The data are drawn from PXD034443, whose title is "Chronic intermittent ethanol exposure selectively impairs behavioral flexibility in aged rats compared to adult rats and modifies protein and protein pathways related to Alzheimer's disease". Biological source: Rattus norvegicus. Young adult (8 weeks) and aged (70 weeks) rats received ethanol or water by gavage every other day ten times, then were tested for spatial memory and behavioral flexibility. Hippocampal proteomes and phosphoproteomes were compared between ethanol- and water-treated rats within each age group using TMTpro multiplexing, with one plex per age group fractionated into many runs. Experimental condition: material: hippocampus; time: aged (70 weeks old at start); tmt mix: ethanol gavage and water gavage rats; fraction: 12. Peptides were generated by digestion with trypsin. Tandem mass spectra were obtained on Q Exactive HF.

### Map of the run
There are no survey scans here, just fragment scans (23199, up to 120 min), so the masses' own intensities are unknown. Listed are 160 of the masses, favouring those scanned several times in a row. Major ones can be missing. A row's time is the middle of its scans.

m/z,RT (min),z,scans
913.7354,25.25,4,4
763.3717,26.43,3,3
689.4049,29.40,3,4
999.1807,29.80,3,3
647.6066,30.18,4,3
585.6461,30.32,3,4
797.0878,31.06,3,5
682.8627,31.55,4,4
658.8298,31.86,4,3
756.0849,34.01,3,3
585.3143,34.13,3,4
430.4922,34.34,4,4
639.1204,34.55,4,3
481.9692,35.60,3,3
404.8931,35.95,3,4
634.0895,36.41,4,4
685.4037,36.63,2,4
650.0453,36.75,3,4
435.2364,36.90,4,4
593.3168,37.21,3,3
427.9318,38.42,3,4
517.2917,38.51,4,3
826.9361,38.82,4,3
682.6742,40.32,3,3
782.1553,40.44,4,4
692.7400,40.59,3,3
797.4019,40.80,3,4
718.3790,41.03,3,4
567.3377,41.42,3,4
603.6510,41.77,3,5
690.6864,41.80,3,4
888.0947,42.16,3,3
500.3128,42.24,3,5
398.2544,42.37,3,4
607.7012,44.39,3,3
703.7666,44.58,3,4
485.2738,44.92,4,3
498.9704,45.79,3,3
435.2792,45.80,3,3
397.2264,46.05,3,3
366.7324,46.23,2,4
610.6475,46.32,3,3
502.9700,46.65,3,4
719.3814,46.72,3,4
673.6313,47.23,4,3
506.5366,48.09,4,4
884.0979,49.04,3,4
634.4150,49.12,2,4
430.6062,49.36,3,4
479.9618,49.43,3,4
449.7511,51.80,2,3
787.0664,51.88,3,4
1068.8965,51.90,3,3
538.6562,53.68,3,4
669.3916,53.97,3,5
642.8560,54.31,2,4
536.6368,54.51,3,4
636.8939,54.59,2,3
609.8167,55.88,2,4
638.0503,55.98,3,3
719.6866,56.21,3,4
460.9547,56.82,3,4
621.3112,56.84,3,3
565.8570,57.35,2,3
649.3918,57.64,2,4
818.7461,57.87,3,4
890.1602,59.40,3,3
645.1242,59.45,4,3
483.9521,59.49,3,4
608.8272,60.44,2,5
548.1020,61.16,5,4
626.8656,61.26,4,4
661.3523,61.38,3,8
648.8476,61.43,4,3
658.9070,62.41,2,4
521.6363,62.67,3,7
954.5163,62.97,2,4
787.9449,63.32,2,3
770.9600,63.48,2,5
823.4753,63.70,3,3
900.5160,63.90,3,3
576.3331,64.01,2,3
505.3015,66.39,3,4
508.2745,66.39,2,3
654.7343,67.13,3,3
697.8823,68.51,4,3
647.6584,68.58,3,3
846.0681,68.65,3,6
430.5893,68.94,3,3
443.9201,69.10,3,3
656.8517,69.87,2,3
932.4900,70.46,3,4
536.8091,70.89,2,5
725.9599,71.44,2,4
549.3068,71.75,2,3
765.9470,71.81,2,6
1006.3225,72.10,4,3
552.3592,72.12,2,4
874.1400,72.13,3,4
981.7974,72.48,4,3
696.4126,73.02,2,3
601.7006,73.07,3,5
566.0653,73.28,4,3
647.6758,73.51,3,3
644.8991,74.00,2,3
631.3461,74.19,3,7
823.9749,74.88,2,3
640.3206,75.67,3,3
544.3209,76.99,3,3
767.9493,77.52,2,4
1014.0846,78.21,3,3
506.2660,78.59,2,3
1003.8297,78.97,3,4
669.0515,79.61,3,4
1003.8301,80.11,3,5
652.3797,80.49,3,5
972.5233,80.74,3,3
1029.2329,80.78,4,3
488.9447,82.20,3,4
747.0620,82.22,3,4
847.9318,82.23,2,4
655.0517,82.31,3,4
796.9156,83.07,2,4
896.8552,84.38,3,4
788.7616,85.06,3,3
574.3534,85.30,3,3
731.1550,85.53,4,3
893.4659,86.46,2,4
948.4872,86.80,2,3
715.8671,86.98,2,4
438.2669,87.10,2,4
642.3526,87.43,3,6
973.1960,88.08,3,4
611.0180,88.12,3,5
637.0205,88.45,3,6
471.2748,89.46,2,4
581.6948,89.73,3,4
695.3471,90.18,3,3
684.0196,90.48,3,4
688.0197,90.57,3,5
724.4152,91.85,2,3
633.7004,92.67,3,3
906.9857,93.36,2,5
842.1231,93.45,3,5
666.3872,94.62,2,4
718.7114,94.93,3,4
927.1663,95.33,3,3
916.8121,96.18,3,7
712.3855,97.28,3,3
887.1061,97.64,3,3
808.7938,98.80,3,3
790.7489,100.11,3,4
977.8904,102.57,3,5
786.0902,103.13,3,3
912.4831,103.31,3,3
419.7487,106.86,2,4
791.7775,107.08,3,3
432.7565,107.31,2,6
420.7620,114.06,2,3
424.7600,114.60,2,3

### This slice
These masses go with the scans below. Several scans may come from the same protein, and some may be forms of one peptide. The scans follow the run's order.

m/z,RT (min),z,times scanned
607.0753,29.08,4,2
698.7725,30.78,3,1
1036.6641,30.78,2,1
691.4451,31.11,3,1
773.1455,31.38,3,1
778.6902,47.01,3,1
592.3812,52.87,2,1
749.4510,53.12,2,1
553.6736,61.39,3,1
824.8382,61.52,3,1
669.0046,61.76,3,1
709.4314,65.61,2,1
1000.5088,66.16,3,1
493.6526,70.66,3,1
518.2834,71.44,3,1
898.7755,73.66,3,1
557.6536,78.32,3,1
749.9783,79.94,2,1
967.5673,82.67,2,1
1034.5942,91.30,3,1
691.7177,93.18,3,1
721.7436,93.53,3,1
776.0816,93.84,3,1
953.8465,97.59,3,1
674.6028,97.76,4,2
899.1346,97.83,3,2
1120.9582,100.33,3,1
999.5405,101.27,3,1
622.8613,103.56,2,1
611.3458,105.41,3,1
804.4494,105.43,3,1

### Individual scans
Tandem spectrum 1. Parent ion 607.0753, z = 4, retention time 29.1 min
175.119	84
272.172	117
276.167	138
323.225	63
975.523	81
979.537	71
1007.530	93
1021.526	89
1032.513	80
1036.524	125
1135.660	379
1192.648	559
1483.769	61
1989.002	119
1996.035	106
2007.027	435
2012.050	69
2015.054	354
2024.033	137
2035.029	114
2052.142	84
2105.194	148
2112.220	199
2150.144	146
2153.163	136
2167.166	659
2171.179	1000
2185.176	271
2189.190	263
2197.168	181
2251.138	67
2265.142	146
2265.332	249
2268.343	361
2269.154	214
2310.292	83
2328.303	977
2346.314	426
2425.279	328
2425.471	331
Top hit: [TMTpro]-EEAK[TMTpro]S[Phospho]PEK[TMTpro]EETR [low]
Source protein: Neurofilament heavy polypeptide (Nefh, P16884), if the peptide is right
Ions assigned:
| m/z | ion |
|---|---|
| 175.119 | y1 |
| 276.167 | y2 |
| 1135.660 | b5-H3PO4 |
| 1192.648 | y7 |
| 2052.142 | b10-H3PO4 |
| 2425.279 | precursor |

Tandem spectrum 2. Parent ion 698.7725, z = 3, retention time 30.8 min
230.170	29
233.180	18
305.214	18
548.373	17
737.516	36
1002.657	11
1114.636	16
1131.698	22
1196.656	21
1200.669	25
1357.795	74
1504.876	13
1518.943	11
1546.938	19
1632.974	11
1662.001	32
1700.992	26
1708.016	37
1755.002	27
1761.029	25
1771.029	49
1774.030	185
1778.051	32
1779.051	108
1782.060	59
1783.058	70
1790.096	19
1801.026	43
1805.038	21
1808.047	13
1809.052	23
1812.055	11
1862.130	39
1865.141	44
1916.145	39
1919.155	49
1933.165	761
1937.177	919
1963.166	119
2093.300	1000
Top hit: [TMTpro]-K[TMTpro]PEEK[TMTpro]PK[TMTpro] plus a sodium ion in place of a proton (+21.982 Da), site not determined [low]
Source protein: Neurofilament heavy polypeptide (Nefh, P16884), if the peptide is right
Ions assigned:
| m/z | ion |
|---|---|
| 305.214 | whole tag |
| 548.373 | y2 |
| 737.516 | b1 |
| 1114.636 | b4 |
| 1357.795 | y6 |
| 1518.943 | a5 |
| 1546.938 | b5 |

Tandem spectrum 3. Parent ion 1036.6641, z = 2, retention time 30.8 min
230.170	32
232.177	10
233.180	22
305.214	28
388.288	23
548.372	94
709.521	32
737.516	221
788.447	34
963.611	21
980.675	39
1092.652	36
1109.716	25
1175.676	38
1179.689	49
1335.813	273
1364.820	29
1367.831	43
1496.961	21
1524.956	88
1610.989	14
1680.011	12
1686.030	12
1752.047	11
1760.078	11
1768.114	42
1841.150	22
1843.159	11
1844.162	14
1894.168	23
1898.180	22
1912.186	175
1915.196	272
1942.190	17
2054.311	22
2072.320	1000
Top hit: [TMTpro]-K[TMTpro]PEEK[TMTpro]PK[TMTpro] [high]
Source protein: Neurofilament heavy polypeptide (Nefh, P16884)
Ions assigned:
| m/z | ion |
|---|---|
| 305.214 | whole tag |
| 548.372 | y2 |
| 709.521 | a1 |
| 737.516 | b1 |
| 788.447 | internal-PEEK[TMTpro] |
| 963.611 | b3 |
| 980.675 | y3 |
| 1092.652 | b4 |
| 1109.716 | y4 |
| 1335.813 | y6 |
| 1496.961 | a5 |
| 1524.956 | b5 |
| 2072.320 | precursor |

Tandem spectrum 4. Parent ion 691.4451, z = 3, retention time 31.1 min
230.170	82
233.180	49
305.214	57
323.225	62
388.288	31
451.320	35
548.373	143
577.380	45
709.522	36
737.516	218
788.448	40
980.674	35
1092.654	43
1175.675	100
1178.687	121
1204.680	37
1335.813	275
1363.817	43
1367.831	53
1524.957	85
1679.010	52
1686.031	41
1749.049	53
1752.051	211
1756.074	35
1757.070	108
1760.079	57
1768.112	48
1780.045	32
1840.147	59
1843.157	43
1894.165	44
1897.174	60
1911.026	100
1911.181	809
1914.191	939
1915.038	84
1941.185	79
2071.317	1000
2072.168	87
The same neutral mass as scan 3, in a different charge state and at about the same time. Shared peaks include scan 3's b1, b4, b5, y2, y3 and y6.
Top hit: [TMTpro]-K[TMTpro]PEEK[TMTpro]PK[TMTpro] [fairly high]
Source protein: Neurofilament heavy polypeptide (Nefh, P16884)
Ions assigned:
| m/z | ion |
|---|---|
| 305.214 | whole tag |
| 451.320 | y1 |
| 548.373 | y2 |
| 709.522 | a1 |
| 737.516 | b1 |
| 980.674 | y3 |
| 1092.654 | b4 |
| 1335.813 | y6 |
| 1524.957 | b5 |

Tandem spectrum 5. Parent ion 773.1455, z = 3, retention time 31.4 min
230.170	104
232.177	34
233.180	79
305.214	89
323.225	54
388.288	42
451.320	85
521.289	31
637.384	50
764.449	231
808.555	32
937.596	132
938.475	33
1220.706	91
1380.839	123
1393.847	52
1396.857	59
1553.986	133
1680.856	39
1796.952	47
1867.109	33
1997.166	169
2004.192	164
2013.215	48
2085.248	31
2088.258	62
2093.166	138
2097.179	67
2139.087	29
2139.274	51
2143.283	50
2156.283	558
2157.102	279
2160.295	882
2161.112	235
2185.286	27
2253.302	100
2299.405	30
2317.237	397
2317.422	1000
Top hit: [TMTpro]-AK[TMTpro]EPSK[TMTpro]PSEK[TMTpro] [fairly high]
Source protein: Neurofilament heavy polypeptide (Nefh, P16884)
Ions assigned:
| m/z | ion |
|---|---|
| 305.214 | whole tag |
| 451.320 | y1 |
| 764.449 | y4 |
| 808.555 | b2 |
| 937.596 | b3 |
| 1380.839 | y7 |
| 1553.986 | b6 |
| 1867.109 | b9 |
| 2317.422 | precursor |
Likely co-fragmented peptide: [TMTpro]-SEPEK[TMTpro]AEGEDGEK[TMTpro] (3+, m/z 773.08): b2 521.289, y3 637.384, y6 938.475, b10 1680.856, y11 1796.952

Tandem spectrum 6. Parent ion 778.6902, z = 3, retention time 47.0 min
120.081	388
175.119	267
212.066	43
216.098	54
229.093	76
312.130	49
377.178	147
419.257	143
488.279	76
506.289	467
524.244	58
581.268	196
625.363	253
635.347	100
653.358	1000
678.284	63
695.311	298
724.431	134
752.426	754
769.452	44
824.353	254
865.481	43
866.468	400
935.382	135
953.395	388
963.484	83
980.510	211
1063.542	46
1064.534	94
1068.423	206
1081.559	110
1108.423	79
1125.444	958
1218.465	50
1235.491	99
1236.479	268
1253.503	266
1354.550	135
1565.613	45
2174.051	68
Top hit: [TMTpro]-NSFVNNTQGDEENGFSDR [high]
Source protein: Rho GTPase-activating protein 5 (Arhgap5, A6HBI5)
Ions assigned:
| m/z | ion |
|---|---|
| 120.081 | Imm-F |
| 175.119 | y1 |
| 216.098 | internal-NT |
| 229.093 | internal-NN |
| 377.178 | y3 |
| 419.257 | b1 |
| 488.279 | b2-H2O |
| 506.289 | b2 |
| 524.244 | y4 |
| 581.268 | y5 |
| 625.363 | a3 |
| 635.347 | b3-H2O |
| 653.358 | b3 |
| 678.284 | y6-NH3 |
| 695.311 | y6 |
| 724.431 | a4 |
| 752.426 | b4 |
| 824.353 | y7 |
| 866.468 | b5 |
| 935.382 | y8-H2O |
| 953.395 | y8 |
| 963.484 | b6-NH3 |
| 980.510 | b6 |
| 1063.542 | b7-H2O |
| 1064.534 | b7-NH3 |
| 1068.423 | y9 |
| 1081.559 | b7 |
| 1108.423 | y10-NH3 |
| 1125.444 | y10 |
| 1235.491 | y11-H2O |
| 1236.479 | y11-NH3 |
| 1253.503 | y11 |
| 1354.550 | y12 |
| 1565.613 | y14-NH3 |

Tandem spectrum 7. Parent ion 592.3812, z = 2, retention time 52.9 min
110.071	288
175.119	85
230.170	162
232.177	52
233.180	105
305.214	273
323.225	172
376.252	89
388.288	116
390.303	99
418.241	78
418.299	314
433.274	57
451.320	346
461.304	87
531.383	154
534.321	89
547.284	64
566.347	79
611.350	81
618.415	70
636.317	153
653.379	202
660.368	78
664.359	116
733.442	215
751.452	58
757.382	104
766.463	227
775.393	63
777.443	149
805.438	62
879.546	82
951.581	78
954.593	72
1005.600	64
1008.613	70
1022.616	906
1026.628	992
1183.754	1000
Top hit: unassigned

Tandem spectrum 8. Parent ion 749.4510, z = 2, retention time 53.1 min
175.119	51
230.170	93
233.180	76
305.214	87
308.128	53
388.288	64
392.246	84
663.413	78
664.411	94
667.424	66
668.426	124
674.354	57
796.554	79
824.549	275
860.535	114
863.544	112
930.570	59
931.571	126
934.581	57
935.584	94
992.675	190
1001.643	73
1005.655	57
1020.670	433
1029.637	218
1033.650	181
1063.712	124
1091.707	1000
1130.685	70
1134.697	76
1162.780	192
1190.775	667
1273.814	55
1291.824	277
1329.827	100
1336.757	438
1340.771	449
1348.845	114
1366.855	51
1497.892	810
Top hit: [TMTpro]-SK[TMTpro]PVAVTGM [high]
Source protein: Cytoplasmic dynein 1 intermediate chain 1 (Dync1i1, Q63100)
Ions assigned:
| m/z | ion |
|---|---|
| 305.214 | whole tag |
| 308.128 | y3 |
| 392.246 | b1 |
| 674.354 | y7 |
| 796.554 | a2 |
| 824.549 | b2 |
| 992.675 | a4 |
| 1020.670 | b4 |
| 1063.712 | a5 |
| 1091.707 | b5 |
| 1162.780 | a6 |
| 1190.775 | b6 |
| 1273.814 | b7-H2O |
| 1291.824 | b7 |
| 1348.845 | b8 |
| 1497.892 | precursor |

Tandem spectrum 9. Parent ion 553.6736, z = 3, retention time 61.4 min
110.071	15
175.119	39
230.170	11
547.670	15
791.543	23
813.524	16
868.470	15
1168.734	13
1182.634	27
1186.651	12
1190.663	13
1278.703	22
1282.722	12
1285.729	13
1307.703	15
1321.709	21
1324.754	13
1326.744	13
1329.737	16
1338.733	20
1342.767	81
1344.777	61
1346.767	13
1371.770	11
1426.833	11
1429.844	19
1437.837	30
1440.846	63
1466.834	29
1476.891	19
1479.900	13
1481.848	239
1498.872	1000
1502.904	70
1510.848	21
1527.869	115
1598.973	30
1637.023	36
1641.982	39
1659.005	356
Top hit: none found

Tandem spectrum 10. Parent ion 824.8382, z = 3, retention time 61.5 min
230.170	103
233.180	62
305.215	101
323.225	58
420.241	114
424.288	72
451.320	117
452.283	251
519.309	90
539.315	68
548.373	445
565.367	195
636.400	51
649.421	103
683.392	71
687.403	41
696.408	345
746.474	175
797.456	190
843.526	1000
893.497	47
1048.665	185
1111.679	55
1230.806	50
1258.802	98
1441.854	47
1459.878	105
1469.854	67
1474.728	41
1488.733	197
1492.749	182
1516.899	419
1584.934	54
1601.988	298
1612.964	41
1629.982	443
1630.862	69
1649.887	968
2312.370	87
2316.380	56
Top hit: [TMTpro]-DVPK[TMTpro]PISNGLPPTPK[TMTpro] [high]
Source protein: Mitogen-activated protein kinase kinase kinase kinase 3 (Map4k3, Q924I2)
Ions assigned:
| m/z | ion |
|---|---|
| 305.215 | whole tag |
| 420.241 | b1 |
| 451.320 | y1 |
| 519.309 | b2 |
| 548.373 | y2 |
| 649.421 | y3 |
| 746.474 | y4 |
| 843.526 | y5 |
| 1048.665 | b4 |
| 1230.806 | a6 |
| 1258.802 | b6 |
| 1441.854 | b8-H2O |
| 1459.878 | b8 |
| 1516.899 | b9 |
| 1601.988 | a10 |
| 1612.964 | b10-NH3 |
| 1629.982 | b10 |

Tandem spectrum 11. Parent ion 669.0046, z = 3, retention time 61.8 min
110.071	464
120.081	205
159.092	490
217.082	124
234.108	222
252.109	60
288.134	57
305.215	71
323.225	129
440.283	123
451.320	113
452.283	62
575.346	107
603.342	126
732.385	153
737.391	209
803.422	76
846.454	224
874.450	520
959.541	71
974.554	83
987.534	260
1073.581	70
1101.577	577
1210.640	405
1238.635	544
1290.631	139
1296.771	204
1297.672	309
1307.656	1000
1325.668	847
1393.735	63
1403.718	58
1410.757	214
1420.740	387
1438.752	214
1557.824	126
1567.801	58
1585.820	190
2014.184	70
Top hit: [TMTpro]-FNGGGHINHSIFWTN [high]
Source protein: Superoxide dismutase [Mn], mitochondrial (Sod2, P07895)
Ions assigned:
| m/z | ion |
|---|---|
| 110.071 | Imm-H |
| 120.081 | Imm-F |
| 159.092 | Imm-W |
| 217.082 | y2-NH3 |
| 234.108 | y2 |
| 252.109 | internal-NH |
| 288.134 | internal-WT |
| 305.215 | whole tag |
| 452.283 | b1 |
| 737.391 | b5 |
| 846.454 | a6 |
| 874.450 | b6 |
| 959.541 | a7 |
| 987.534 | b7 |
| 1073.581 | a8 |
| 1101.577 | b8 |
| 1210.640 | a9 |
| 1238.635 | b9 |
| 1297.672 | a10 |
| 1307.656 | b10-H2O |
| 1325.668 | b10 |
| 1410.757 | a11 |
| 1420.740 | b11-H2O |
| 1438.752 | b11 |
| 1557.824 | a12 |
| 1567.801 | b12-H2O |
| 1585.820 | b12 |

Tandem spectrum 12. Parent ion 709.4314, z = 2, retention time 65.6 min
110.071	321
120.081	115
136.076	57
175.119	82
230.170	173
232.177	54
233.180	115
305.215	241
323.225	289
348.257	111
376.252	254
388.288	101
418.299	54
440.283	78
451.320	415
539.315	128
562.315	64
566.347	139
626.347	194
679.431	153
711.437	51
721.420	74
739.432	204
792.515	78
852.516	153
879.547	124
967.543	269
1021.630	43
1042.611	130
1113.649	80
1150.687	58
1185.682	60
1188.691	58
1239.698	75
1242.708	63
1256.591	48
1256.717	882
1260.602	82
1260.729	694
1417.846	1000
Top hit: [TMTpro]-AYSLLDK[TMTpro] [high]
Source protein: TBC1 domain family member 4 (Tbc1d4, D3ZGN0)
Ions assigned:
| m/z | ion |
|---|---|
| 136.076 | Imm-Y |
| 305.215 | whole tag |
| 348.257 | a1 |
| 376.252 | b1 |
| 451.320 | y1 |
| 539.315 | b2 |
| 566.347 | y2 |
| 626.347 | b3 |
| 679.431 | y3 |
| 711.437 | a4 |
| 721.420 | b4-H2O |
| 739.432 | b4 |
| 792.515 | y4 |
| 852.516 | b5 |
| 879.547 | y5 |
| 967.543 | b6 |
| 1042.611 | y6 |
| 1417.846 | precursor |

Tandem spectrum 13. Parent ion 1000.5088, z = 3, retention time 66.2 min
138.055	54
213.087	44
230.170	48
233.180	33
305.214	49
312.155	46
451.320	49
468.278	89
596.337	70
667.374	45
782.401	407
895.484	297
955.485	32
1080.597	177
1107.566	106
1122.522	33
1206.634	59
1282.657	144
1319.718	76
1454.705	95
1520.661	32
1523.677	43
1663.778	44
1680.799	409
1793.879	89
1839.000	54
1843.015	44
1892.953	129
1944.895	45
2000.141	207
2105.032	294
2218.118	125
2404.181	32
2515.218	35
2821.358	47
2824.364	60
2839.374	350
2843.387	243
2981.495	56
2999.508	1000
Top hit: [TMTpro]-YQADIPDVLPEGDSDEREQSK[TMTpro] [high]
Source protein: a variant or close relative of Metastasis-associated gene family, member 2 (Mta2, B2GV01)
Ions assigned:
| m/z | ion |
|---|---|
| 213.087 | internal-PD |
| 305.214 | whole tag |
| 312.155 | internal-PDV |
| 451.320 | y1 |
| 468.278 | b1 |
| 596.337 | b2 |
| 667.374 | b3 |
| 782.401 | b4 |
| 895.484 | b5 |
| 1080.597 | y6 |
| 1107.566 | b7 |
| 1206.634 | b8 |
| 1282.657 | y8 |
| 1319.718 | b9 |
| 1454.705 | y10 |
| 1663.778 | y12-NH3 |
| 1680.799 | y12 |
| 1793.879 | y13 |
| 1892.953 | y14 |
| 2105.032 | y16 |
| 2218.118 | y17 |
| 2404.181 | y19 |
| 2515.218 | y20-NH3 |
| 2999.508 | precursor |

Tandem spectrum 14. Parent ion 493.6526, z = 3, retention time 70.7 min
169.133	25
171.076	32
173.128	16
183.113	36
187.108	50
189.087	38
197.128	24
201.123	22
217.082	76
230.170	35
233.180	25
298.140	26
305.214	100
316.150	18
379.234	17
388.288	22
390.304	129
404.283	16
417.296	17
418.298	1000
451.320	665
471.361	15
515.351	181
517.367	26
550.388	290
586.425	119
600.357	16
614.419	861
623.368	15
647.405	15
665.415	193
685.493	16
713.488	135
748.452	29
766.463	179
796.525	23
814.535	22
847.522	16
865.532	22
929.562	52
Top hit: [TMTpro]-IPVVTDVK[TMTpro] [high]
Source protein: Amino acid transporter (Slc1a4, A6JQ21)
Ions assigned:
| m/z | ion |
|---|---|
| 169.133 | internal-PV-CO |
| 173.128 | internal-VT-CO |
| 183.113 | internal-VT-H2O |
| 189.087 | internal-TD-CO |
| 197.128 | internal-PV |
| 201.123 | internal-VT |
| 217.082 | internal-TD |
| 298.140 | internal-VTD-H2O |
| 305.214 | whole tag |
| 316.150 | internal-VTD |
| 390.304 | a1 |
| 418.298 | b1 |
| 451.320 | y1 |
| 515.351 | b2 |
| 550.388 | y2 |
| 586.425 | a3 |
| 614.419 | b3 |
| 647.405 | y3-H2O |
| 665.415 | y3 |
| 685.493 | a4 |
| 713.488 | b4 |
| 748.452 | y4-H2O |
| 766.463 | y4 |
| 796.525 | b5-H2O |
| 814.535 | b5 |
| 847.522 | y5-H2O |
| 865.532 | y5 |
| 929.562 | b6 |

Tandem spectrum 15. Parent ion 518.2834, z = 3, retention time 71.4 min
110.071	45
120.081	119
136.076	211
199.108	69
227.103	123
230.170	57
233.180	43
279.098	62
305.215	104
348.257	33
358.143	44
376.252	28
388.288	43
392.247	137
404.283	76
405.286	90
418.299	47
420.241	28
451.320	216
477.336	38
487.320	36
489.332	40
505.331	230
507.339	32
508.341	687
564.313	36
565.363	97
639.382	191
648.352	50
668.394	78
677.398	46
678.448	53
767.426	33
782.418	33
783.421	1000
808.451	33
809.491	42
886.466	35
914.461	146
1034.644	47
Top hit: [TMTpro]-SIYDMMGK[TMTpro] [high]
Source protein: A-type potassium channel modulatory protein KCNIP2 (Kcnip2, Q9JM59)
Ions assigned:
| m/z | ion |
|---|---|
| 136.076 | Imm-Y |
| 279.098 | internal-YD |
| 305.215 | whole tag |
| 392.247 | b1 |
| 451.320 | y1 |
| 477.336 | a2 |
| 487.320 | b2-H2O |
| 505.331 | b2 |
| 508.341 | y2 |
| 639.382 | y3 |
| 668.394 | b3 |
| 783.421 | b4 |
| 886.466 | a5 |
| 914.461 | b5 |

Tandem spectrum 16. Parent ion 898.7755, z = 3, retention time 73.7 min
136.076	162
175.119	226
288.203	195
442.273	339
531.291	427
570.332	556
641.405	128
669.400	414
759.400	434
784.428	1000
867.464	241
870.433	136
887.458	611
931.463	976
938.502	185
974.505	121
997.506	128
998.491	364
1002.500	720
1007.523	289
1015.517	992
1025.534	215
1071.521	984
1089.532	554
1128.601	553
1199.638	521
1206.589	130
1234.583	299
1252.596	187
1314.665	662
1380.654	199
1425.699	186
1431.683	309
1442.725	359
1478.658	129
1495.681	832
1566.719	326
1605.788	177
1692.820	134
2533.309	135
Top hit: [TMTpro]-HQVDM[Oxidation]ASYQDAIQQLDNELR [high]
Source protein: Neurofilament heavy polypeptide (Nefh, P16884)
Ions assigned:
| m/z | ion |
|---|---|
| 136.076 | Imm-Y |
| 175.119 | y1 |
| 288.203 | y2 |
| 442.273 | b1 |
| 531.291 | y4 |
| 570.332 | b2 |
| 641.405 | a3 |
| 669.400 | b3 |
| 759.400 | y6 |
| 784.428 | b4 |
| 867.464 | b5-CH4SO |
| 870.433 | y7-NH3 |
| 887.458 | y7 |
| 931.463 | b5 |
| 938.502 | b6-CH4SO |
| 974.505 | a6 |
| 997.506 | y8-H2O |
| 998.491 | y8-NH3 |
| 1002.500 | b6 |
| 1015.517 | y8 |
| 1025.534 | b7-CH4SO |
| 1071.521 | b7-H2O |
| 1089.532 | b7 |
| 1128.601 | y9 |
| 1199.638 | y10 |
| 1234.583 | b8-H2O |
| 1252.596 | b8 |
| 1314.665 | y11 |
| 1380.654 | b9 |
| 1425.699 | y12-NH3 |
| 1431.683 | b10-CH4SO |
| 1442.725 | y12 |
| 1478.658 | b10-NH3 |
| 1495.681 | b10 |
| 1566.719 | b11 |
| 1605.788 | y13 |
| 1692.820 | y14 |

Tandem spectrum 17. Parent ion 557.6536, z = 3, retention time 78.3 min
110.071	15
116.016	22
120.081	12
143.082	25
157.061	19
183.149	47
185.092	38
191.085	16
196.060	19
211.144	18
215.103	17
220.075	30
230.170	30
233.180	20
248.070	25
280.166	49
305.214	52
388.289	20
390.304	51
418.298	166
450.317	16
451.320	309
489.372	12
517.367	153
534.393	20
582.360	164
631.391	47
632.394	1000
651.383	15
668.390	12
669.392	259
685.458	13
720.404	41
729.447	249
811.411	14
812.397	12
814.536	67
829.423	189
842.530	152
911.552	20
Top hit: [TMTpro]-LVDPLC[Carbamidomethyl]SMK[TMTpro] [high]
Source protein: Glucosamine-6-phosphate isomerase (Gnpda2, F7FL82)
Ions assigned:
| m/z | ion |
|---|---|
| 183.149 | internal-PL-CO |
| 211.144 | internal-PL |
| 215.103 | internal-VD |
| 220.075 | internal-C[Carbamidomethyl]S-CO |
| 248.070 | internal-C[Carbamidomethyl]S |
| 305.214 | whole tag |
| 390.304 | a1 |
| 418.298 | b1 |
| 451.320 | y1 |
| 489.372 | a2 |
| 517.367 | b2 |
| 582.360 | y2 |
| 632.394 | b3 |
| 651.383 | y3-H2O |
| 669.392 | y3 |
| 729.447 | b4 |
| 811.411 | y4-H2O |
| 812.397 | y4-NH3 |
| 814.536 | a5 |
| 829.423 | y4 |
| 842.530 | b5 |

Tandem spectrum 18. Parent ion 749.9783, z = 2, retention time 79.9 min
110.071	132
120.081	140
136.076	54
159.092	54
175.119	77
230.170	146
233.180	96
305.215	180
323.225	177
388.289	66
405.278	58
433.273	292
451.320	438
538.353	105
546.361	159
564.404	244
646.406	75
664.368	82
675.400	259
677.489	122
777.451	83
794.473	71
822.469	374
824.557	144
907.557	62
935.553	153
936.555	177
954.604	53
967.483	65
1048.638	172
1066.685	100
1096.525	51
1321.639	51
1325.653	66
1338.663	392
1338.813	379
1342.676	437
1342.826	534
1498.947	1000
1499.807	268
Top hit: [TMTpro]-QIEFIIK[TMTpro] [high]
Source protein: LisH domain-containing protein ARMC9 (Armc9, A1A5P5)
Ions assigned:
| m/z | ion |
|---|---|
| 120.081 | Imm-F |
| 305.215 | whole tag |
| 405.278 | a1 |
| 433.273 | b1 |
| 451.320 | y1 |
| 546.361 | b2 |
| 564.404 | y2 |
| 675.400 | b3 |
| 677.489 | y3 |
| 794.473 | a4 |
| 822.469 | b4 |
| 824.557 | y4 |
| 907.557 | a5 |
| 935.553 | b5 |
| 936.555 | b5+i |
| 1048.638 | b6 |
| 1066.685 | y6 |
| 1498.947 | precursor |

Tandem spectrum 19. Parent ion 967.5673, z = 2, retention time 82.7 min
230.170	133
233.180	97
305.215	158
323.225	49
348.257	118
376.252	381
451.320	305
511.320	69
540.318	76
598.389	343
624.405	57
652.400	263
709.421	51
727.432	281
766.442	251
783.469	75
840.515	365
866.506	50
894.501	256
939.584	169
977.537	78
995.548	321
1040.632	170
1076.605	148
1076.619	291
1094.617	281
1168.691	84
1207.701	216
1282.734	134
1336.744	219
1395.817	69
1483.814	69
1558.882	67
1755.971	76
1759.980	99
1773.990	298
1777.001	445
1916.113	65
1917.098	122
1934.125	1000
Top hit: [TMTpro]-AYLNQTVLEFK[TMTpro] [high]
Source protein: Ubiquitin carboxyl-terminal hydrolase 47 (Usp47, A0A8I6A571)
Ions assigned:
| m/z | ion |
|---|---|
| 305.215 | whole tag |
| 348.257 | a1 |
| 376.252 | b1 |
| 451.320 | y1 |
| 511.320 | a2 |
| 598.389 | y2 |
| 624.405 | a3 |
| 652.400 | b3 |
| 709.421 | y3-H2O |
| 727.432 | y3 |
| 766.442 | b4 |
| 840.515 | y4 |
| 866.506 | a5 |
| 894.501 | b5 |
| 939.584 | y5 |
| 977.537 | b6-H2O |
| 995.548 | b6 |
| 1040.632 | y6 |
| 1076.605 | b7-H2O |
| 1094.617 | b7 |
| 1168.691 | y7 |
| 1207.701 | b8 |
| 1282.734 | y8 |
| 1336.744 | b9 |
| 1395.817 | y9 |
| 1483.814 | b10 |
| 1558.882 | y10 |
| 1934.125 | precursor |

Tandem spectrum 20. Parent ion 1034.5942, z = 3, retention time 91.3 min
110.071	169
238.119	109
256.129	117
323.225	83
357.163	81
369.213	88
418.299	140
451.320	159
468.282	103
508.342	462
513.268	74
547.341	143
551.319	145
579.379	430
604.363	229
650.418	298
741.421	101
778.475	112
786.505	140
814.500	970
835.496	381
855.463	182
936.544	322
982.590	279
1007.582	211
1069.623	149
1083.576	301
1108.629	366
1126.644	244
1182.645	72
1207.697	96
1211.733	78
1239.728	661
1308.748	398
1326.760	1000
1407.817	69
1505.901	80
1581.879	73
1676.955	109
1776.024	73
Top hit: [TMTpro]-LEGPLPASGISPGTLVTVTATGQAAGK[TMTpro] [high]
Source protein: Iron-sulfur cluster assembly factor IBA57, mitochondrial (Iba57, D4ADG2)
Ions assigned:
| m/z | ion |
|---|---|
| 238.119 | internal-PAS-H2O |
| 256.129 | internal-PAS |
| 369.213 | internal-LPAS |
| 418.299 | b1 |
| 451.320 | y1 |
| 468.282 | internal-PGTLV |
| 508.342 | y2 |
| 513.268 | internal-PASGIS |
| 547.341 | b2 |
| 579.379 | y3 |
| 604.363 | b3 |
| 650.418 | y4 |
| 778.475 | y5 |
| 786.505 | a5 |
| 814.500 | b5 |
| 835.496 | y6 |
| 936.544 | y7 |
| 982.590 | b7 |
| 1007.582 | y8 |
| 1069.623 | b8 |
| 1108.629 | y9 |
| 1126.644 | b9 |
| 1207.697 | y10 |
| 1211.733 | a10 |
| 1239.728 | b10 |
| 1308.748 | y11 |
| 1326.760 | b11 |
| 1407.817 | y12 |
| 1581.879 | b14 |
| 1676.955 | b15-H2O |
| 1776.024 | y16 |

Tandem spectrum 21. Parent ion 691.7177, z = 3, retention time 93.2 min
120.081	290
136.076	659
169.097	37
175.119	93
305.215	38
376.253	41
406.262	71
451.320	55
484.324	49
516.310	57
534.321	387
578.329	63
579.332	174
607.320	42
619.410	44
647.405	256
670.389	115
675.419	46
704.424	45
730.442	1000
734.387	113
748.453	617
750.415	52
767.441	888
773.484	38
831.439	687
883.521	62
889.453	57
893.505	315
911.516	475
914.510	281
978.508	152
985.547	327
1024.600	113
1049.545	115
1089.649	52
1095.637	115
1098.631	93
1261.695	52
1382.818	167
Top hit: [TMTpro]-TQITYLAFPGEM[Oxidation]LLR [high]
Source protein: Amino acid transporter (Slc1a4, A6JQ21)
Ions assigned:
| m/z | ion |
|---|---|
| 120.081 | Imm-F |
| 136.076 | Imm-Y |
| 175.119 | y1 |
| 305.215 | whole tag |
| 406.262 | b1 |
| 484.324 | y4-CH4SO |
| 516.310 | b2-H2O |
| 534.321 | b2 |
| 619.410 | a3 |
| 647.405 | b3 |
| 670.389 | y6-CH4SO |
| 730.442 | b4-H2O |
| 734.387 | y6 |
| 748.453 | b4 |
| 767.441 | y7-CH4SO |
| 831.439 | y7 |
| 883.521 | a5 |
| 893.505 | b5-H2O |
| 911.516 | b5 |
| 914.510 | y8-CH4SO |
| 978.508 | y8 |
| 985.547 | y9-CH4SO |
| 1024.600 | b6 |
| 1049.545 | y9 |
| 1095.637 | b7 |
| 1098.631 | y10-CH4SO |
| 1261.695 | y11-CH4SO |

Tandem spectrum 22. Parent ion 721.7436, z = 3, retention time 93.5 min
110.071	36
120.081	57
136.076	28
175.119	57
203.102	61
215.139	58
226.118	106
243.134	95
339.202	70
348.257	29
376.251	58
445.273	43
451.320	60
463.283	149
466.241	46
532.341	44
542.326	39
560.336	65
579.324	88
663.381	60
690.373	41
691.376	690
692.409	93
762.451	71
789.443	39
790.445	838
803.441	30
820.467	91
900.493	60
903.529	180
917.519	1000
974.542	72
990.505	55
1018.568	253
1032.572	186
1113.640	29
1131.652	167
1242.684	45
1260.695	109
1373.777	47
Top hit: [TMTpro]-ASPMVLELTPQIIQYR [high]
Source protein: Transcription termination factor 2, mitochondrial (Mterf2, Q5XIE2)
Ions assigned:
| m/z | ion |
|---|---|
| 136.076 | Imm-Y |
| 175.119 | y1 |
| 215.139 | internal-LT |
| 226.118 | internal-PQ |
| 243.134 | internal-LE |
| 339.202 | internal-PQI |
| 348.257 | a1 |
| 376.251 | b1 |
| 445.273 | b2-H2O |
| 463.283 | b2 |
| 466.241 | y3 |
| 532.341 | a3 |
| 542.326 | b3-H2O |
| 560.336 | b3 |
| 579.324 | y4 |
| 663.381 | a4 |
| 691.376 | b4 |
| 692.409 | y5 |
| 762.451 | a5 |
| 790.445 | b5 |
| 803.441 | y6-NH3 |
| 820.467 | y6 |
| 900.493 | y7-NH3 |
| 903.529 | b6 |
| 917.519 | y7 |
| 1018.568 | y8 |
| 1032.572 | b7 |
| 1113.640 | y9-H2O |
| 1131.652 | y9 |
| 1242.684 | y10-H2O |
| 1260.695 | y10 |
| 1373.777 | y11 |

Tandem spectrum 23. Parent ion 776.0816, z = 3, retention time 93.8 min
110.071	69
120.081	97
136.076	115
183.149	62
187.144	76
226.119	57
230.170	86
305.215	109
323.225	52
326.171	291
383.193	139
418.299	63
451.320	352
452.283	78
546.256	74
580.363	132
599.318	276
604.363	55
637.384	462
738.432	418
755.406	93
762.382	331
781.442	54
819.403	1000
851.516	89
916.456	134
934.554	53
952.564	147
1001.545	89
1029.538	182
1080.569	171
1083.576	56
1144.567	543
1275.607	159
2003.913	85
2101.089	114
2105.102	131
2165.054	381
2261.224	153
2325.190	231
Top hit: [TMTpro]-FM[Oxidation]YGPLDMVTLTGEK[TMTpro] [high]
Source protein: Phosphatidylinositol transfer protein, membrane-associated 2 (Pitpnm2, A0A8I6AUE0)
Ions assigned:
| m/z | ion |
|---|---|
| 120.081 | Imm-F |
| 136.076 | Imm-Y |
| 305.215 | whole tag |
| 326.171 | internal-PLD |
| 383.193 | internal-GPLD |
| 451.320 | y1 |
| 452.283 | b1 |
| 580.363 | y2 |
| 599.318 | b2 |
| 637.384 | y3 |
| 738.432 | y4 |
| 755.406 | b4-CH4SO |
| 762.382 | b3 |
| 819.403 | b4 |
| 851.516 | y5 |
| 916.456 | b5 |
| 934.554 | y6-H2O |
| 952.564 | y6 |
| 1001.545 | a6 |
| 1029.538 | b6 |
| 1080.569 | b7-CH4SO |
| 1144.567 | b7 |
| 1275.607 | b8 |

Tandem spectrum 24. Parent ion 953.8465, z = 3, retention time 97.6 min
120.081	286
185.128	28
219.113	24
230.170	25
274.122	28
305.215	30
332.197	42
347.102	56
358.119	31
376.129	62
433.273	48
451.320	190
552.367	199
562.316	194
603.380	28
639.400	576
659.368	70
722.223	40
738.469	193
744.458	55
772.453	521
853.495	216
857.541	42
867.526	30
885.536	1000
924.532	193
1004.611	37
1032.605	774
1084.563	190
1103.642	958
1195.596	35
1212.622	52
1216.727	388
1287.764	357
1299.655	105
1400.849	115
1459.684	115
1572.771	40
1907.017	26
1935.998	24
Top hit: [TMTpro]-QEPLLFALAIC[Carbamidomethyl]SQC[Carbamidomethyl]ADVSTK[TMTpro] [high]
Source protein: Ro60, Y RNA binding protein (Ro60, A0ABK0LK12)
Ions assigned:
| m/z | ion |
|---|---|
| 120.081 | Imm-F |
| 185.128 | internal-AL |
| 219.113 | internal-FA |
| 274.122 | internal-IC[Carbamidomethyl] |
| 305.215 | whole tag |
| 332.197 | internal-LFA |
| 347.102 | internal-C[Carbamidomethyl]AD |
| 358.119 | internal-C[Carbamidomethyl]SQ-H2O |
| 376.129 | internal-C[Carbamidomethyl]SQ |
| 433.273 | b1 |
| 451.320 | y1 |
| 552.367 | y2 |
| 562.316 | b2 |
| 639.400 | y3 |
| 659.368 | b3 |
| 738.469 | y4 |
| 744.458 | a4 |
| 772.453 | b4 |
| 853.495 | y5 |
| 857.541 | a5 |
| 867.526 | b5-H2O |
| 885.536 | b5 |
| 924.532 | y6 |
| 1004.611 | a6 |
| 1032.605 | b6 |
| 1084.563 | y7 |
| 1103.642 | b7 |
| 1195.596 | y8-NH3 |
| 1212.622 | y8 |
| 1216.727 | b8 |
| 1287.764 | b9 |
| 1299.655 | y9 |
| 1400.849 | b10 |
| 1459.684 | y10 |
| 1572.771 | y11 |
| 1935.998 | b14 |

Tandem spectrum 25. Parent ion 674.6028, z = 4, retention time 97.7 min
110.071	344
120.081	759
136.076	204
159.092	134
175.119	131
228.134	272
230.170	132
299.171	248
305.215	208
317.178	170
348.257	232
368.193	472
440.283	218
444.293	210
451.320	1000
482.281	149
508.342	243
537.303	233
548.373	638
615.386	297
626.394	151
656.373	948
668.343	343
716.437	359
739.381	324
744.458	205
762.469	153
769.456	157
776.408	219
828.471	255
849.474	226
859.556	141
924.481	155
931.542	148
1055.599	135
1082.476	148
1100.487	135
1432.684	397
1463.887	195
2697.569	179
Top hit: [TMTpro]-TMMAC[Carbamidomethyl]GGSIQTSVNALIPDVLGR [fairly high]
Source protein: T-complex protein 1 subunit eta (Cct7, A0A8I6AR12)
Ions assigned:
| m/z | ion |
|---|---|
| 175.119 | y1 |
| 299.171 | internal-NAL |
| 305.215 | whole tag |
| 444.293 | y4 |
| 537.303 | b2 |
| 656.373 | y6 |
| 668.343 | b3 |
| 739.381 | b4 |
| 769.456 | y7 |
| 1082.476 | b8-H2O |
| 1100.487 | b8 |

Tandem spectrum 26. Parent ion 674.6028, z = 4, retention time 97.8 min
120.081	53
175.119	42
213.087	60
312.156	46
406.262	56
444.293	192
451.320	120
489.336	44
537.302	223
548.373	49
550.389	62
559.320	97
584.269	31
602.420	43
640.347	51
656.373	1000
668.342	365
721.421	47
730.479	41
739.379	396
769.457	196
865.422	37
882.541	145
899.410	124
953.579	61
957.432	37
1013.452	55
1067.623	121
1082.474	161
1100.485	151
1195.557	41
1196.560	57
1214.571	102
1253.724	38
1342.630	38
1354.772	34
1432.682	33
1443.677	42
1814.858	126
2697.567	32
Same precursor as scan 25 and at about the same time. The peaks in common include scan 25's b2, b3, b4, b8, y1, y4, y6 and y7.
Top hit: [TMTpro]-TMMAC[Carbamidomethyl]GGSIQTSVNALIPDVLGR [high]
Source protein: T-complex protein 1 subunit eta (Cct7, A0A8I6AR12)
Ions assigned:
| m/z | ion |
|---|---|
| 175.119 | y1 |
| 213.087 | internal-PD |
| 312.156 | internal-PDV |
| 406.262 | b1 |
| 444.293 | y4 |
| 537.302 | b2 |
| 559.320 | y5 |
| 640.347 | a3 |
| 656.373 | y6 |
| 668.342 | b3 |
| 739.379 | b4 |
| 769.457 | y7 |
| 882.541 | y8 |
| 899.410 | b5 |
| 953.579 | y9 |
| 1013.452 | b7 |
| 1067.623 | y10 |
| 1082.474 | b8-H2O |
| 1100.485 | b8 |
| 1195.557 | b9-H2O |
| 1196.560 | b9-H2O+i |
| 1253.724 | y12 |
| 1354.772 | y13 |

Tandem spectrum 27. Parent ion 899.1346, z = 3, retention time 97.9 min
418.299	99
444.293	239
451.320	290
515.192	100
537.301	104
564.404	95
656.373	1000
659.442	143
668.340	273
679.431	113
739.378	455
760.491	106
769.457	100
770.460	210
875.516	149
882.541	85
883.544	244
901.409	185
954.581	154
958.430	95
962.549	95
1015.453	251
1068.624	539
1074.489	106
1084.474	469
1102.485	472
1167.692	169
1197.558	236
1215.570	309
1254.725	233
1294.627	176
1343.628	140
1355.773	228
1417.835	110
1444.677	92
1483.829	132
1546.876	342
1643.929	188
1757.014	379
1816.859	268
Same neutral mass as scan 25, in a different charge state and at about the same time. Recurring here: scan 25's b2, b3, b4, y4, y6 and y7.
Top hit: [TMTpro]-TMMAC[Carbamidomethyl]GGSIQTSVNALIPDVLGR [fairly high]
Source protein: T-complex protein 1 subunit eta (Cct7, A0A8I6AR12)
Ions assigned:
| m/z | ion |
|---|---|
| 444.293 | y4 |
| 537.301 | b2 |
| 656.373 | y6 |
| 668.340 | b3 |
| 739.378 | b4 |
| 769.457 | y7 |
| 882.541 | y8 |

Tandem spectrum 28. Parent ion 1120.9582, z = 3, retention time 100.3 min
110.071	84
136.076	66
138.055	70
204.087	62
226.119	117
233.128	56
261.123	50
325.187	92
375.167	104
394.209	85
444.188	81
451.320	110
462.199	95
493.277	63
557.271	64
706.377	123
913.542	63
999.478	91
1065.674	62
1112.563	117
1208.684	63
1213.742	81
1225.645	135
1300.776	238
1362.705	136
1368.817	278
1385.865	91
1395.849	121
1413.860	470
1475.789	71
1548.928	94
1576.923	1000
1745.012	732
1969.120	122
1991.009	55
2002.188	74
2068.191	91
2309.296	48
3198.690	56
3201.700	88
Top hit: [TMTpro]-C[Carbamidomethyl]YLEELLHILTDADPEVC[Carbamidomethyl]K[TMTpro]K[TMTpro] at M+2 [fairly high]
Source protein: NCK interacting protein with SH3 domain (Nckipsd, D3ZWX4)
Ions assigned:
| m/z | ion |
|---|---|
| 110.071 | Imm-H |
| 136.076 | Imm-Y |
| 451.320 | y1 |
| 493.277 | internal-ELLH |
| 999.478 | b5 |
| 1112.563 | b6 |
| 1225.645 | b7 |
| 1362.705 | b8 |
| 1368.817 | y6 |
| 1475.789 | b9 |
| 1991.009 | b14 |

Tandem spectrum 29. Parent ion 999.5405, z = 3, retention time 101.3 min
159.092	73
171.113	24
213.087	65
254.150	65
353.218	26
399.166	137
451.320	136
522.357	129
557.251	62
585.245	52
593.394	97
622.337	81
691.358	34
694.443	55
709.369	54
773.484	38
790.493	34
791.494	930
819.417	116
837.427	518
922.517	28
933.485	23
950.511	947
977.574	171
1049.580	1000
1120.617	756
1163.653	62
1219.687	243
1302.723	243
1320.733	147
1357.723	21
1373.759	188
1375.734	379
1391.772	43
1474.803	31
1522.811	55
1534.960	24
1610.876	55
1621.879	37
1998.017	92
Top hit: [TMTpro]-TSESQLVAVTAMVPDWWPTAAK[TMTpro] [high]
Source protein: Iron-sulfur cluster assembly factor IBA57, mitochondrial (Iba57, D4ADG2)
Ions assigned:
| m/z | ion |
|---|---|
| 159.092 | Imm-W |
| 171.113 | internal-VA |
| 213.087 | internal-PD |
| 399.166 | internal-PDW |
| 451.320 | y1 |
| 522.357 | y2 |
| 585.245 | internal-PDWW |
| 593.394 | y3 |
| 622.337 | b3 |
| 691.358 | b4-H2O |
| 694.443 | y4 |
| 709.369 | b4 |
| 773.484 | y5-H2O |
| 791.494 | y5 |
| 819.417 | b5-H2O |
| 837.427 | b5 |
| 922.517 | a6 |
| 933.485 | b6-NH3 |
| 950.511 | b6 |
| 977.574 | y6 |
| 1049.580 | b7 |
| 1120.617 | b8 |
| 1163.653 | y7 |
| 1219.687 | b9 |
| 1302.723 | b10-H2O |
| 1320.733 | b10 |
| 1357.723 | y9-H2O |
| 1373.759 | b11-H2O |
| 1375.734 | y9 |
| 1391.772 | b11 |
| 1474.803 | y10 |
| 1522.811 | b12 |
| 1621.879 | b13 |

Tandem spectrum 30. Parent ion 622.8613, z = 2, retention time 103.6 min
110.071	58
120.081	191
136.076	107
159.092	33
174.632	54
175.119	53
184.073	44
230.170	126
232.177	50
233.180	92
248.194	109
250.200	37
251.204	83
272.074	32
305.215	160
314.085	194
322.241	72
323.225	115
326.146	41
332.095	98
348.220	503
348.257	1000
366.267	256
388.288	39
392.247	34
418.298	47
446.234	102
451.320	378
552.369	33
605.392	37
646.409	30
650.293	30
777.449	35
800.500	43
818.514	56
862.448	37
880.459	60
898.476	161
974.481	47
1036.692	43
Top hit: no confident match

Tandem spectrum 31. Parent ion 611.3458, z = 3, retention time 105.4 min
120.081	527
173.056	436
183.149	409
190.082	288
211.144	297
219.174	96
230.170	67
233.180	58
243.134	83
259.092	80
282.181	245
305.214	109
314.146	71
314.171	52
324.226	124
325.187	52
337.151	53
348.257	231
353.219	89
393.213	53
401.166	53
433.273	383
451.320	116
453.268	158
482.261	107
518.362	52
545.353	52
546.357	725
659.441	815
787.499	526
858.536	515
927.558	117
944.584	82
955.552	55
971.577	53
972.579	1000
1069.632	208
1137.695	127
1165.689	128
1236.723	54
Top hit: [TMTpro]-QLLQANPILEAFGN [fairly high]; alternatively [TMTpro]-QIIQANPLLEAFGN [very low]
These differ only by I and L, which have the same mass.
Source protein: Myosin-9 (Myh9, Q62812) (or a close relative)
Ions assigned under the best match:
| m/z | ion |
|---|---|
| 120.081 | Imm-F |
| 173.056 | y2-NH3 |
| 183.149 | internal-PI-CO |
| 190.082 | y2 |
| 211.144 | internal-PI |
| 243.134 | internal-LE |
| 305.214 | whole tag |
| 314.146 | internal-QAN |
| 314.171 | internal-LEA |
| 324.226 | internal-PIL |
| 325.187 | internal-NPI |
| 337.151 | y3 |
| 433.273 | b1 |
| 453.268 | internal-PILE |
| 518.362 | a2 |
| 546.357 | b2 |
| 659.441 | b3 |
| 787.499 | b4 |
| 858.536 | b5 |
| 944.584 | a6 |
| 955.552 | b6-NH3 |
| 972.579 | b6 |
| 1069.632 | b7 |
| 1165.689 | b8-NH3 |

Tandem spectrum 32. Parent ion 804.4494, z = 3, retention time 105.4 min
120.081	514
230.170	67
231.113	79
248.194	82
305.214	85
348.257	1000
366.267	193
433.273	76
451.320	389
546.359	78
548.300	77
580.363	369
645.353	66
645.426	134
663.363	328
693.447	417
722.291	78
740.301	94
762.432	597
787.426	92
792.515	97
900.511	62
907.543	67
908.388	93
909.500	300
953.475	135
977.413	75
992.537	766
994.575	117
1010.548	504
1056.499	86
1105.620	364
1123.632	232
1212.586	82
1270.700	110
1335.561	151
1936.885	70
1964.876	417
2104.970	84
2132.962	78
Top hit: [TMTpro]-QTEVFTLFFSDVLEK[TMTpro] [high]
Source protein: Rho GTPase-activating protein 5 (Arhgap5, A6HBI5)
Ions assigned:
| m/z | ion |
|---|---|
| 120.081 | Imm-F |
| 305.214 | whole tag |
| 433.273 | b1 |
| 451.320 | y1 |
| 580.363 | y2 |
| 645.353 | b3-H2O |
| 663.363 | b3 |
| 693.447 | y3 |
| 762.432 | b4 |
| 792.515 | y4 |
| 907.543 | y5 |
| 909.500 | b5 |
| 992.537 | b6-H2O |
| 994.575 | y6 |
| 1010.548 | b6 |
| 1105.620 | b7-H2O |
| 1123.632 | b7 |
| 1270.700 | b8 |

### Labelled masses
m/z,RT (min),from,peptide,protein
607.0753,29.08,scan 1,[TMTpro]-EEAK[TMTpro]S[Phospho]PEK[TMTpro]EETR (uncertain),"Nefh, if the peptide is right"
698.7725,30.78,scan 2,"[TMTpro]-K[TMTpro]PEEK[TMTpro]PK[TMTpro] plus a sodium ion in place of a proton (+21.982 Da), site not determined (only a guess)","Nefh, if the peptide is right"
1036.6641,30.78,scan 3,[TMTpro]-K[TMTpro]PEEK[TMTpro]PK[TMTpro],Nefh
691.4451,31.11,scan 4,[TMTpro]-K[TMTpro]PEEK[TMTpro]PK[TMTpro],Nefh
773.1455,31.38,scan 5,[TMTpro]-AK[TMTpro]EPSK[TMTpro]PSEK[TMTpro],Nefh
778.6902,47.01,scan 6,[TMTpro]-NSFVNNTQGDEENGFSDR,Arhgap5
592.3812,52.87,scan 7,no label,-
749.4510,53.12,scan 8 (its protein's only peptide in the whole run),[TMTpro]-SK[TMTpro]PVAVTGM,Dync1i1 (rests on one peptide)
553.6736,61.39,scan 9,no label,-
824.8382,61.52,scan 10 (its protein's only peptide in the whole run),[TMTpro]-DVPK[TMTpro]PISNGLPPTPK[TMTpro],Map4k3 (rests on one peptide)
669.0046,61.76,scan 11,[TMTpro]-FNGGGHINHSIFWTN,Sod2
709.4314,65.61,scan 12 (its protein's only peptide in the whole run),[TMTpro]-AYSLLDK[TMTpro],Tbc1d4 (rests on one peptide)
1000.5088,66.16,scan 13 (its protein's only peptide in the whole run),[TMTpro]-YQADIPDVLPEGDSDEREQSK[TMTpro],a variant or close relative of Mta2 (rests on one peptide)
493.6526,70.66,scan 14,[TMTpro]-IPVVTDVK[TMTpro],Slc1a4
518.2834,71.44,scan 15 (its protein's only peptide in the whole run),[TMTpro]-SIYDMMGK[TMTpro],Kcnip2 (rests on one peptide)
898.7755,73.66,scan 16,[TMTpro]-HQVDM[Oxidation]ASYQDAIQQLDNELR,Nefh
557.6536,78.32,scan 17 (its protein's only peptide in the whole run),[TMTpro]-LVDPLC[Carbamidomethyl]SMK[TMTpro],Gnpda2 (rests on one peptide)
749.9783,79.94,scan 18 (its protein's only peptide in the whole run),[TMTpro]-QIEFIIK[TMTpro],Armc9 (rests on one peptide)
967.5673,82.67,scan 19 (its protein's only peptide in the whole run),[TMTpro]-AYLNQTVLEFK[TMTpro],Usp47 (rests on one peptide)
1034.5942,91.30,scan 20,[TMTpro]-LEGPLPASGISPGTLVTVTATGQAAGK[TMTpro],Iba57
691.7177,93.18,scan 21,[TMTpro]-TQITYLAFPGEM[Oxidation]LLR,Slc1a4
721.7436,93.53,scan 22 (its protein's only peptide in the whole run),[TMTpro]-ASPMVLELTPQIIQYR,Mterf2 (rests on one peptide)
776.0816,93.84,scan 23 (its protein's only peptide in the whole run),[TMTpro]-FM[Oxidation]YGPLDMVTLTGEK[TMTpro],Pitpnm2 (rests on one peptide)
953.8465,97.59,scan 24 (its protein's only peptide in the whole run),[TMTpro]-QEPLLFALAIC[Carbamidomethyl]SQC[Carbamidomethyl]ADVSTK[TMTpro],Ro60 (rests on one peptide)
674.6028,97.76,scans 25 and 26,[TMTpro]-TMMAC[Carbamidomethyl]GGSIQTSVNALIPDVLGR,Cct7
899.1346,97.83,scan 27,[TMTpro]-TMMAC[Carbamidomethyl]GGSIQTSVNALIPDVLGR,Cct7
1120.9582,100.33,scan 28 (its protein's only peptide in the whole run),[TMTpro]-C[Carbamidomethyl]YLEELLHILTDADPEVC[Carbamidomethyl]K[TMTpro]K[TMTpro] at M+2,Nckipsd (rests on one peptide)
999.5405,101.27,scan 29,[TMTpro]-TSESQLVAVTAMVPDWWPTAAK[TMTpro],Iba57
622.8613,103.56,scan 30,no label,-
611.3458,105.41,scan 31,[TMTpro]-QLLQANPILEAFGN,Myh9 (or a close relative)
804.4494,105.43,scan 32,[TMTpro]-QTEVFTLFFSDVLEK[TMTpro],Arhgap5

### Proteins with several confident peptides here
- Scans 3, 4, 5 and 16: 3 peptides of Neurofilament heavy polypeptide (Nefh, P16884). These scans cover residues 349-368, 979-988 and 1015-1021 of its 1072 residues. Scans 1 and 2 may belong here too.
- Scans 6 and 32: 2 peptides of Rho GTPase-activating protein 5 (Arhgap5, A6HBI5). These scans cover residues 927-941 and 1124-1141 of its 1503 residues.
- Scans 14 and 21: 2 peptides of Amino acid transporter (Slc1a4, A6JQ21). These scans cover residues 67-81 and 209-216 of its 529 residues.
- Scans 20 and 29: 2 peptides of Iron-sulfur cluster assembly factor IBA57, mitochondrial (Iba57, D4ADG2). These scans cover residues 285-311 and 337-358 of its 358 residues.